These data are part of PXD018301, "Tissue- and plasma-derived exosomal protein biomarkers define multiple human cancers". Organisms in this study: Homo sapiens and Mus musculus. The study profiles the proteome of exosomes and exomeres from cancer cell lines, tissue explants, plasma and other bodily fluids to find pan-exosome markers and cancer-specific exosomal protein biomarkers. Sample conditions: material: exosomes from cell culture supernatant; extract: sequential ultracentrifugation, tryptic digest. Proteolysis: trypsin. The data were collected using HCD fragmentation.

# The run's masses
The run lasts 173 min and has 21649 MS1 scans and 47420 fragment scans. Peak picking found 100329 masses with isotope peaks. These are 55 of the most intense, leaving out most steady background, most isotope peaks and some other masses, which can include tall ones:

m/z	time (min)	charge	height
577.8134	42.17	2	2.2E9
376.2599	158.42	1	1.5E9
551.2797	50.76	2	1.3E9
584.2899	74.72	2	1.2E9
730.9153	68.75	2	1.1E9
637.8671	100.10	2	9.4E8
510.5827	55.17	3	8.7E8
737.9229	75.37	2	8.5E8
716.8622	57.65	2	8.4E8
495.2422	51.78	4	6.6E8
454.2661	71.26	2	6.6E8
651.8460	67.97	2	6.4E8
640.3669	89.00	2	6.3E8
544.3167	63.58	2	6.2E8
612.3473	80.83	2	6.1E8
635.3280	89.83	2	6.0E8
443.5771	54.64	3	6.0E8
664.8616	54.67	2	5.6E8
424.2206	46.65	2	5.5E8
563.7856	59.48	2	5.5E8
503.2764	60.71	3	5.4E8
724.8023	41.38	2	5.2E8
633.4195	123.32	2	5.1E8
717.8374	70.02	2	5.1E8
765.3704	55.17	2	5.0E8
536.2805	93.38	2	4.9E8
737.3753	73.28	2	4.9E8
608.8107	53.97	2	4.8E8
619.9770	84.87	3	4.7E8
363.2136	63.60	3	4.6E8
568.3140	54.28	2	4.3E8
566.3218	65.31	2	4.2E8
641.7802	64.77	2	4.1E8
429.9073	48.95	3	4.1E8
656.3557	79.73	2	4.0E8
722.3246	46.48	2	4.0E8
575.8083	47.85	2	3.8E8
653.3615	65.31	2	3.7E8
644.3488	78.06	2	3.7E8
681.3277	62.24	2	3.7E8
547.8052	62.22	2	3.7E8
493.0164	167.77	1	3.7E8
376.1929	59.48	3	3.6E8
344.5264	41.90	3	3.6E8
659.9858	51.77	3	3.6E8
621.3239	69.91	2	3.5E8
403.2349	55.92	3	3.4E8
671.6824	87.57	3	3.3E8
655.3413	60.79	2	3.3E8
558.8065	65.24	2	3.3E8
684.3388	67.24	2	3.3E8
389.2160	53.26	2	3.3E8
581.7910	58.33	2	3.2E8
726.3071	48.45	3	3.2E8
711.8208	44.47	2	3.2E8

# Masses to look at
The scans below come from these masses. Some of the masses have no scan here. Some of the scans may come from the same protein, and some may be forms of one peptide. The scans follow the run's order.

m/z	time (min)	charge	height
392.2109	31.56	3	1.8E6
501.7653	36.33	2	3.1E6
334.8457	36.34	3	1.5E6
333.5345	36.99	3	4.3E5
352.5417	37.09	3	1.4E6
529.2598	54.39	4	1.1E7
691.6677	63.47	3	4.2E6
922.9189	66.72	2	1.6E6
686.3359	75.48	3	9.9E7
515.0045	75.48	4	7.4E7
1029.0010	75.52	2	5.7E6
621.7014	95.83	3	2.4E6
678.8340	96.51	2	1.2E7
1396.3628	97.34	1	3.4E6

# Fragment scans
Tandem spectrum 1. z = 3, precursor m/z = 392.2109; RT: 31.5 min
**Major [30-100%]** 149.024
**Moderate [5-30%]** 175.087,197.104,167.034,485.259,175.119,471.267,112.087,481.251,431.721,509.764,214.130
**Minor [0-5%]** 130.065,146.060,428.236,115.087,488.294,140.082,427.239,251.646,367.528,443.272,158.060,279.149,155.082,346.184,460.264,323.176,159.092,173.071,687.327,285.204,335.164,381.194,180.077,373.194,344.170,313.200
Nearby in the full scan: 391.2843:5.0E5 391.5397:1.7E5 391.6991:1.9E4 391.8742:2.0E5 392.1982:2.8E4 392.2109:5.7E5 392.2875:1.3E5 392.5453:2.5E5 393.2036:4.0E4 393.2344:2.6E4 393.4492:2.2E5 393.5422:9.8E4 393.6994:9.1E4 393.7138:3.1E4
Explained peaks: y1 +R = 175.119; y4^2 +GNR = 251.646; y6^2 +GW[Oxidation] = 381.194; y7^2 +T = 431.721; y8^2 +V = 481.251; b2 +GR = 214.130; b3 +V = 313.200; b5 +TG = 471.267; y3-17 = 428.236; y4-17 = 485.259; y5-17 = 687.327; y5-17^2 = 344.170; b2-17 = 197.104; a3 = 285.204; a5 = 443.272; Imm-R-17 = 112.087; Imm-W = 159.092
Sequences that fit:
1. GRVTGW[Oxidation]GNRR (90%)

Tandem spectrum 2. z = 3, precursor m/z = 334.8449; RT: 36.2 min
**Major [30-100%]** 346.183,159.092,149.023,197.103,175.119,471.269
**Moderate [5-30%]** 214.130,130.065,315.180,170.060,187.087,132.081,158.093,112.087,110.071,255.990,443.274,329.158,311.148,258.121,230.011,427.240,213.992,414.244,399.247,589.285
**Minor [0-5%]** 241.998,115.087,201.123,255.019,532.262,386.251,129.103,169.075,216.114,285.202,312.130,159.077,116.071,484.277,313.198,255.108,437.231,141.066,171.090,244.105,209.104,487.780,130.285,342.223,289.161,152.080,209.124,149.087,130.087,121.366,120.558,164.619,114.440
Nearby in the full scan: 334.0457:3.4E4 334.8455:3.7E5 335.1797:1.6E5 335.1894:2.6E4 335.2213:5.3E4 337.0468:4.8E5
Relative to scan 1, the neutral mass is about 172.10 Da lighter. Shared peaks include scan 1's b2, b3, b5 and y1.
Explained peaks: y1 +R = 175.119; y2 +N = 289.161; y3 +G = 346.183; y4 +W = 532.262; y5 +G = 589.285; b2 +GR = 214.130; b3 +V = 313.198; b4 +T = 414.244; b5 +G = 471.269; y1-17 = 158.093; y3-17 = 329.158; y4-17^2 = 258.121; b2-17 = 197.103; a3 = 285.202; a4 = 386.251; a5 = 443.274; internal-TG-18 = 141.066; internal-TG = 159.077; internal-VT = 201.123; Imm-R-17 = 112.087; Imm-W = 159.092
Sequences that fit:
1. GRVTGWGNR (99%)

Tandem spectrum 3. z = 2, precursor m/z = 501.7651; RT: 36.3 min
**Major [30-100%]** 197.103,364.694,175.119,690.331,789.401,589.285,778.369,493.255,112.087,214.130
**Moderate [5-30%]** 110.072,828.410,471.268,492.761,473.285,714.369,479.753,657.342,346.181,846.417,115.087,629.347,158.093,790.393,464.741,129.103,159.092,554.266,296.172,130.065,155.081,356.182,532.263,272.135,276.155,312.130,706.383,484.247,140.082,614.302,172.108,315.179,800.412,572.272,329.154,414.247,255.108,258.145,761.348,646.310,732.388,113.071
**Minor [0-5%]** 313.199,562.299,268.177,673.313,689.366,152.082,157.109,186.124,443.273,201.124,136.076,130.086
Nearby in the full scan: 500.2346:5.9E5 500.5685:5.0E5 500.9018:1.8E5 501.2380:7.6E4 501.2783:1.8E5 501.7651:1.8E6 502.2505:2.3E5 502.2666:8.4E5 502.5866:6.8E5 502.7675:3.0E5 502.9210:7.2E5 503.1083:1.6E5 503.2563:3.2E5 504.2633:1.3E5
The same neutral mass as scan 2, in a different charge state and at about the same time. Recurring here: that scan's b2, b3, b4, b5, y1, y3, y4 and y5.
Explained peaks: y1 +R = 175.119; y3 +GN = 346.181; y4 +W = 532.263; y5 +G = 589.285; y6 +T = 690.331; y7 +V = 789.401; b2 +GR = 214.130; b3 +V = 313.199; b4 +T = 414.247; b5 +G = 471.268; b6 +W = 657.342; b7 +G = 714.369; b8 +N = 828.410; y1-18 = 157.109; y1-17 = 158.093; y2-17 = 272.135; y3-17 = 329.154; y8-17^2 = 464.741; b2-17 = 197.103; b3-17 = 296.172; a5 = 443.273; a8 = 800.412; precursor-18^2 = 492.761; precursor-17^2 = 493.255; internal-VT = 201.124; internal-VTG = 258.145; Imm-R-17 = 112.087; Imm-W = 159.092
Sequences that fit:
1. GRVTGWGNR (99%)

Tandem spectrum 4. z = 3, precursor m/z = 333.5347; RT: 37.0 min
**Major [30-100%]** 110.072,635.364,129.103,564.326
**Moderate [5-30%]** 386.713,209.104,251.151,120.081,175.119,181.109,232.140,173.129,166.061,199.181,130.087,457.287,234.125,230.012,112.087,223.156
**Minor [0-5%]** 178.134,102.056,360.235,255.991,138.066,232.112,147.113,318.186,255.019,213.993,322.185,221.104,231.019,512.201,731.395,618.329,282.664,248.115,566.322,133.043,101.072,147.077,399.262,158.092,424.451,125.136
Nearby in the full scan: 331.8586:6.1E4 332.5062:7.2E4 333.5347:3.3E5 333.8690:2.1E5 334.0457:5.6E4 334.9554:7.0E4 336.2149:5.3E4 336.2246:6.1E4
Explained peaks: y1 +R = 175.119; y2 +G = 232.140; y3 +K = 360.235; y5 +GF = 564.326; y5^2 = 282.664; y6 +A = 635.364; y6^2 = 318.186; y7^2 +H = 386.713; y1-17 = 158.092; y6-17 = 618.329; a2 = 199.181; internal-HA-28 = 181.109; internal-HA = 209.104; internal-LH-28 = 223.156; internal-LH = 251.151; internal-LHA = 322.185; Imm-H = 110.072; Imm-R-17 = 112.087; Imm-F = 120.081
Sequences that fit:
1. LLHAGFKGR (99%)

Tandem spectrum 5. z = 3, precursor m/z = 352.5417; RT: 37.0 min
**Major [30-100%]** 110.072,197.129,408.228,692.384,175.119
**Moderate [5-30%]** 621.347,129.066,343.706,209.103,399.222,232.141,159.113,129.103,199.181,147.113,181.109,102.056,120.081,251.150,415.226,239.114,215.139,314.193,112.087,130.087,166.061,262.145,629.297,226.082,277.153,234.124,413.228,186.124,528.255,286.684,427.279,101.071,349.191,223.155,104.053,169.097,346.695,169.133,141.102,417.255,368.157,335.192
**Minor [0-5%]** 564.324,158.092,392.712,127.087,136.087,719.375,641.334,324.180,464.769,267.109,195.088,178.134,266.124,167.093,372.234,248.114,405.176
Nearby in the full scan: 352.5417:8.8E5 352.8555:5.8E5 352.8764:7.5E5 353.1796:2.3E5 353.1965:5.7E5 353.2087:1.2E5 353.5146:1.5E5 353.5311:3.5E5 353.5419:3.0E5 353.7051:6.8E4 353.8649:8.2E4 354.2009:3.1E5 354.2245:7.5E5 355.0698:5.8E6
Against scan 4, the neutral mass is about 57.02 Da heavier. The peaks in common include that scan's y1 and y2. Shifted by that mass, divided by the ion's charge: that scan's y3 to 417.255, y5 to 621.347, y6 to 692.384, y6^2 to 346.695, y7^2 to 415.226.
Explained peaks: y1 +R = 175.119; y2 +G = 232.141; y3 +K[Carbamidomethyl] = 417.255; y4 +F = 564.324; y5 +G = 621.347; y6 +A = 692.384; y6^2 = 346.695; y7^2 +H = 415.226; y7^3 = 277.153; y1-17 = 158.092; a2 = 199.181; internal-HAG = 266.124; Imm-H = 110.072; Imm-R-17 = 112.087; Imm-F = 120.081
Sequences that fit:
1. LLHAGFK[Carbamidomethyl]GR (75%)

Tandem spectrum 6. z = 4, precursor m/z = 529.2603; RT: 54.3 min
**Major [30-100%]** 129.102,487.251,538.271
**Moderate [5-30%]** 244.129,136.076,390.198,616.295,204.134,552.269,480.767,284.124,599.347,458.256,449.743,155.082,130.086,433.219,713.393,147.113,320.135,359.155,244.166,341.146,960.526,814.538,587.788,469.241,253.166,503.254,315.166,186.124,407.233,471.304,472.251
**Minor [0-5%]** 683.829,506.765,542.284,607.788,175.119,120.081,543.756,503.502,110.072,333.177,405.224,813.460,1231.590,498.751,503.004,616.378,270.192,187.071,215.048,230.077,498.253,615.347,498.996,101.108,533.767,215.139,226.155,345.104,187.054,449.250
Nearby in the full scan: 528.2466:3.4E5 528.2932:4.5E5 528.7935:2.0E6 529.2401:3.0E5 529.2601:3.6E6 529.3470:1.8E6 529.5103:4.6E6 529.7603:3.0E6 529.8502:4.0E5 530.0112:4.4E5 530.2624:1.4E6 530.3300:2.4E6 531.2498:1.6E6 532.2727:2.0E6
Explained peaks: none made
Sequences that fit: unassigned

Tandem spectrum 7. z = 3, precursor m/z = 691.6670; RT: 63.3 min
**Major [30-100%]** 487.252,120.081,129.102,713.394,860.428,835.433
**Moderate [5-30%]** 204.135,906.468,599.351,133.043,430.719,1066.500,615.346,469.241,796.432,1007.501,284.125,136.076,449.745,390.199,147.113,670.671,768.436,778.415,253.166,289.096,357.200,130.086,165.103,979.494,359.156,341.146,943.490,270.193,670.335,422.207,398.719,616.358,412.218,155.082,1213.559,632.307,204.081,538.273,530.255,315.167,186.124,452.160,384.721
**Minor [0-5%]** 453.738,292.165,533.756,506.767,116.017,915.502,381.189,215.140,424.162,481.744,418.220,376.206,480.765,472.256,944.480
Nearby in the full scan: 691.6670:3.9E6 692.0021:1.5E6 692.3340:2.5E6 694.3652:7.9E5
Explained peaks: y1 +K = 147.113; y2 +G = 204.135; y4 +GE = 390.199; y5 +P = 487.252; y6 +K = 615.346; y7 +Y = 778.415; y8 +G = 835.433; y8^2 = 418.220; y9 +A = 906.468; y9^2 = 453.738; y10 +C[Carbamidomethyl] = 1066.500; y10^2 = 533.756; y11 +F = 1213.559; b2 +IR = 270.193; b5 +ITD = 599.351; b6 +N = 713.394; b6^2 = 357.200; b7 +M[Oxidation] = 860.428; b7^2 = 430.719; b8 +F = 1007.501; y1-18 = 129.102; y1-17 = 130.086; y2-18 = 186.124; y3-18 = 315.167; y5-18 = 469.241; b2-17 = 253.166; b7-64 = 796.432; b7-17^2 = 422.207; precursor-64^3 = 670.335; internal-PG = 155.082; internal-IT = 215.140; internal-PGE = 284.125; internal-C[Carbamidomethyl]AG = 289.096; internal-YK = 292.165; internal-PGEG = 341.146; internal-KPGE = 412.218; internal-C[Carbamidomethyl]AGY = 452.160; Imm-F = 120.081; Imm-C(cam) = 133.043; Imm-Y = 136.076; precursor-64^3 iso1 = 670.671
Sequences that fit:
1. IRITDNM[Oxidation]FC[Carbamidomethyl]AGYKPGEGK (99%)

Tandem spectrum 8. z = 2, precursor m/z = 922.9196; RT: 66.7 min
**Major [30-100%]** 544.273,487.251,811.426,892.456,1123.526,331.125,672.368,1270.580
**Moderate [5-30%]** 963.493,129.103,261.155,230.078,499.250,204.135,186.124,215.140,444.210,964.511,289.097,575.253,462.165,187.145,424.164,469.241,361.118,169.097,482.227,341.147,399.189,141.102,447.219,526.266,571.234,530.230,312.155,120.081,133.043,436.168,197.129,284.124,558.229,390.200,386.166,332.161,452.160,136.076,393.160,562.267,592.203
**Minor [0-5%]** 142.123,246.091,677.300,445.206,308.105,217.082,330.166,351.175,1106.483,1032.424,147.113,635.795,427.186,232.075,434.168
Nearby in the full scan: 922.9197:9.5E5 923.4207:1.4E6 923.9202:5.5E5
Explained peaks: y1 +K = 147.113; y2 +G = 204.135; y3 +E[Carbamidomethyl] = 390.200; y4 +G = 447.219; y5 +P = 544.273; y6 +K = 672.368; y8 +GY = 892.456; y9 +A = 963.493; y10 +C[Carbamidomethyl] = 1123.526; y10^2 = 562.267; y11 +F = 1270.580; y11^2 = 635.795; b2 +IT = 215.140; b3 +D = 330.166; b4 +N = 444.210; b5 +M = 575.253; y1-18 = 129.103; y2-18 = 186.124; y5-18 = 526.266; b2-18 = 197.129; b3-18 = 312.155; b4-17 = 427.186; b5-17 = 558.229; a2 = 187.145; internal-TD = 217.082; internal-DN = 230.078; internal-C[Carbamidomethyl]A = 232.075; internal-NM = 246.091; internal-C[Carbamidomethyl]AG = 289.097; internal-FC[Carbamidomethyl] = 308.105; internal-TDN = 331.125; internal-PGE[Carbamidomethyl] = 341.147; internal-DNM = 361.118; internal-NMF = 393.160; internal-FC[Carbamidomethyl]AG = 436.168; internal-C[Carbamidomethyl]AGY = 452.160; internal-TDNM = 462.165; internal-KPGE[Carbamidomethyl] = 469.241; Imm-F = 120.081; Imm-C(cam) = 133.043; Imm-Y = 136.076
Sequences that fit:
1. ITDNMFC[Carbamidomethyl]AGYKPGE[Carbamidomethyl]GK (55%)
2. ITDNMFC[Carbamidomethyl]AGYK[Carbamidomethyl]PGEGK (15%)
Same sequence; the site is what is uncertain.

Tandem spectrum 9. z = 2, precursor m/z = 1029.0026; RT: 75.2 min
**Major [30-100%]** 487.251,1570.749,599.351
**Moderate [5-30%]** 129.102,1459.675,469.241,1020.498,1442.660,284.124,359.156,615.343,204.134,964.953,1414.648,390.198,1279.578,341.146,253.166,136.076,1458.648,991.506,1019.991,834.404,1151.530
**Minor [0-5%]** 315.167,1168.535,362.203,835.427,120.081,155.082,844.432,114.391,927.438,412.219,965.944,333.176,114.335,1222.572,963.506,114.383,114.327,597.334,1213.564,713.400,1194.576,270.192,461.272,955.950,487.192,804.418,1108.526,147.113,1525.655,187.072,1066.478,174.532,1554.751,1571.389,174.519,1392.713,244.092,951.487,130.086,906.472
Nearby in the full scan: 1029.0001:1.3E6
Compared with scan 7, the neutral mass is about 15.99 Da lighter. Recurring here: that scan's y1, y2, y4, y5, y6, y8, y9 and y11. Moved by the same mass: scan 7's b7 to 844.432, b8 to 991.506.
Explained peaks: y1 +K = 147.113; y2 +G = 204.134; y3 +E = 333.176; y4 +G = 390.198; y5 +P = 487.251; y6 +K = 615.343; y8 +GY = 835.427; y9 +A = 906.472; y11 +FC[Carbamidomethyl] = 1213.564; y13 +NM = 1458.648; b2 +IR = 270.192; b5 +ITD = 599.351; b6 +N = 713.400; b7 +M = 844.432; b8 +F = 991.506; b9 +C[Carbamidomethyl] = 1151.530; b10 +A = 1222.572; b11 +G = 1279.578; b12 +Y = 1442.660; b13 +K = 1570.749; b14^2 +P = 834.404; b16^2 +GE = 927.438; b17^2 +G = 955.950; y1-18 = 129.102; y1-17 = 130.086; y3-18 = 315.167; y5-18 = 469.241; y6-18 = 597.334; b2-17 = 253.166; a8 = 963.506; a10 = 1194.576; precursor-18^2 = 1019.991; precursor-17^2 = 1020.498; internal-PG = 155.082; internal-GE = 187.072; internal-GEG = 244.092; internal-PGE = 284.124; internal-PGEG = 341.146; internal-KPGE = 412.219; Imm-F = 120.081; Imm-Y = 136.076
Sequences that fit:
1. IRITDNMFC[Carbamidomethyl]AGYKPGEGK (99%)
Probable co-eluting peptide: FSGELNNEGC[Carbamidomethyl]FSQQVNTK/2 at m/z 1029.97, with y3 = 362.203; y4 = 461.272; y7 = 804.418; y8 = 951.487; y10 = 1168.535

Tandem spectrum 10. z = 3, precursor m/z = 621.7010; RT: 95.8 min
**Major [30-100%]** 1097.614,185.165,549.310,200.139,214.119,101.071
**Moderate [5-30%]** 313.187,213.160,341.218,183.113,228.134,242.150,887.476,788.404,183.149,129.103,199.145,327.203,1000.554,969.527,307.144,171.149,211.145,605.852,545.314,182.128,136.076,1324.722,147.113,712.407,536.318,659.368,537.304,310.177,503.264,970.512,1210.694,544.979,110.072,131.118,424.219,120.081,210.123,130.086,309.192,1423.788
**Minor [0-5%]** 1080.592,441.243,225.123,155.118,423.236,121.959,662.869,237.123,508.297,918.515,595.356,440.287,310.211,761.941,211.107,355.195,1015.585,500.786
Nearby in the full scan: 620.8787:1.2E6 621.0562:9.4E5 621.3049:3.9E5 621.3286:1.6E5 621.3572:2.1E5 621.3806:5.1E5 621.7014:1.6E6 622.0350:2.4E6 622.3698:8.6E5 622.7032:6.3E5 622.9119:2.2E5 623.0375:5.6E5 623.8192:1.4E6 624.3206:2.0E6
Explained peaks: y1 +K = 147.113; y2 +C[Carbamidomethyl] = 307.144; y4 +PV = 503.264; y5 +R = 659.368; y6 +E = 788.404; y7 +V = 887.476; y8 +I = 1000.554; y8^2 = 500.786; y9 +P = 1097.614; y9^2 = 549.310; y10 +L = 1210.694; y10^2 = 605.852; y11^2 +N = 662.869; y12^2 +V = 712.407; y13^2 +V = 761.941; y13^3 = 508.297; b2 +VL = 213.160; b3 +Q = 341.218; b4 +V = 440.287; y1-18 = 129.103; y1-17 = 130.086; y9-17 = 1080.592; a2 = 185.165; internal-VV-28 = 171.149; internal-LP-28 = 183.149; internal-VV = 199.145; internal-QV-28 = 200.139; internal-LP = 211.145; internal-VN = 214.119; internal-QV = 228.134; internal-LQ = 242.150; internal-PIV = 310.211; internal-VVN = 313.187; internal-QVV = 327.203; internal-QVVN = 441.243; internal-PIVER = 595.356; Imm-Q = 101.071
Sequences that fit:
1. VLQVVNLPIVERPVC[Carbamidomethyl]K (50%)
2. VLQVVNLPLVERPVC[Carbamidomethyl]K (50%)
These differ only by I and L, which have the same mass.

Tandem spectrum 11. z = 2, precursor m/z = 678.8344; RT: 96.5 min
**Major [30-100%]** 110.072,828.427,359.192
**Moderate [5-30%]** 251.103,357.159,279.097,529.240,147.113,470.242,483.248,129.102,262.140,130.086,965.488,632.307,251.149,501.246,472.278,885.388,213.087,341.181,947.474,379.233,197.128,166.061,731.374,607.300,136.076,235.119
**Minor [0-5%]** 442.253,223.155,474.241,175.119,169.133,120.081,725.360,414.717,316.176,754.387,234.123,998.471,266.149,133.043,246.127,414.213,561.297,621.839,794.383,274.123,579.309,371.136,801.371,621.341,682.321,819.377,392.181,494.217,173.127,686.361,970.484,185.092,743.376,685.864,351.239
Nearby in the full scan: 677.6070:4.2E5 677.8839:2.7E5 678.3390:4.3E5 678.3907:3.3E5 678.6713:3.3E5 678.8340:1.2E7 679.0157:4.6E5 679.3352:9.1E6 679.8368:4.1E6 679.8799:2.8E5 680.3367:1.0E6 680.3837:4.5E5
Explained peaks: y1 +K = 147.113; y2 +D = 262.140; y3 +P = 359.192; y4 +L = 472.278; y5 +C[Carbamidomethyl] = 632.307; y6 +V = 731.374; y7 +P = 828.427; y7^2 = 414.717; y8 +H = 965.488; y8^2 = 483.248; b2 +DY = 279.097; b3 +I = 392.181; b4 +H = 529.240; b6 +PV = 725.360; b7 +C[Carbamidomethyl] = 885.388; b8 +L = 998.471; y1-18 = 129.102; y1-17 = 130.086; y3-18 = 341.181; y8-18 = 947.474; y8-18^2 = 474.241; a2 = 251.103; a4 = 501.246; a8 = 970.484; internal-PV-28 = 169.133; internal-PD-28 = 185.092; internal-PV = 197.128; internal-PD = 213.087; internal-IH-28 = 223.155; internal-HP = 235.119; internal-C[Carbamidomethyl]L-28 = 246.127; internal-IH = 251.149; internal-C[Carbamidomethyl]L = 274.123; internal-PVC[Carbamidomethyl] = 357.159; internal-YIH = 414.213; internal-PVC[Carbamidomethyl]L = 470.242; internal-HPVC[Carbamidomethyl] = 494.217; internal-PVC[Carbamidomethyl]LPD = 682.321; Imm-H = 110.072; Imm-C(cam) = 133.043; Imm-Y = 136.076
Sequences that fit:
1. DYIHPVC[Carbamidomethyl]LPDK (99%)

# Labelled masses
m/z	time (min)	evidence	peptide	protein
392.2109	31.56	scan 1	GRVTGW[Oxidation]GNRR	F2 of Bos taurus, a contaminant
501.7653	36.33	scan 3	GRVTGWGNR	F2 of Bos taurus, a contaminant
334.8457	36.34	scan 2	GRVTGWGNR	F2 of Bos taurus, a contaminant
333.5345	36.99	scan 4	LLHAGFKGR	F2 of Bos taurus, a contaminant
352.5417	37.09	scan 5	LLHAGFK[Carbamidomethyl]GR (uncertain)	F2 of Bos taurus, a contaminant, if the peptide is right
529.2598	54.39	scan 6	unknown	-
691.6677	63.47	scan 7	IRITDNM[Oxidation]FC[Carbamidomethyl]AGYKPGEGK	F2 of Bos taurus, a contaminant
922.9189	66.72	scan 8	ITDNMFC[Carbamidomethyl]AGYKPGE[Carbamidomethyl]GK (uncertain)	F2 of Bos taurus, a contaminant, if the peptide is right
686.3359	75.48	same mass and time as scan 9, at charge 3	IRITDNMFC[Carbamidomethyl]AGYKPGEGK	F2 of Bos taurus, a contaminant
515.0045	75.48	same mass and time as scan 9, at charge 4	IRITDNMFC[Carbamidomethyl]AGYKPGEGK	F2 of Bos taurus, a contaminant
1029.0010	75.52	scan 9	IRITDNMFC[Carbamidomethyl]AGYKPGEGK	F2 of Bos taurus, a contaminant
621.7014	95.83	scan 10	VLQVVNLPIVERPVC[Carbamidomethyl]K (I or L uncertain)	F2 of Bos taurus, a contaminant
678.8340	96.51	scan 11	DYIHPVC[Carbamidomethyl]LPDK	F2 of Bos taurus, a contaminant
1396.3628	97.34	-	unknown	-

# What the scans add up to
- Scans 1, 2, 3, 4, 7, 9, 10 and 11: 6 peptides of Prothrombin (F2, P00735, Bos taurus), a common contaminant. These scans cover residues 479-489, 495-511, 525-540 and 545-562 of its 625 residues. Scans 5 and 8 may belong here too.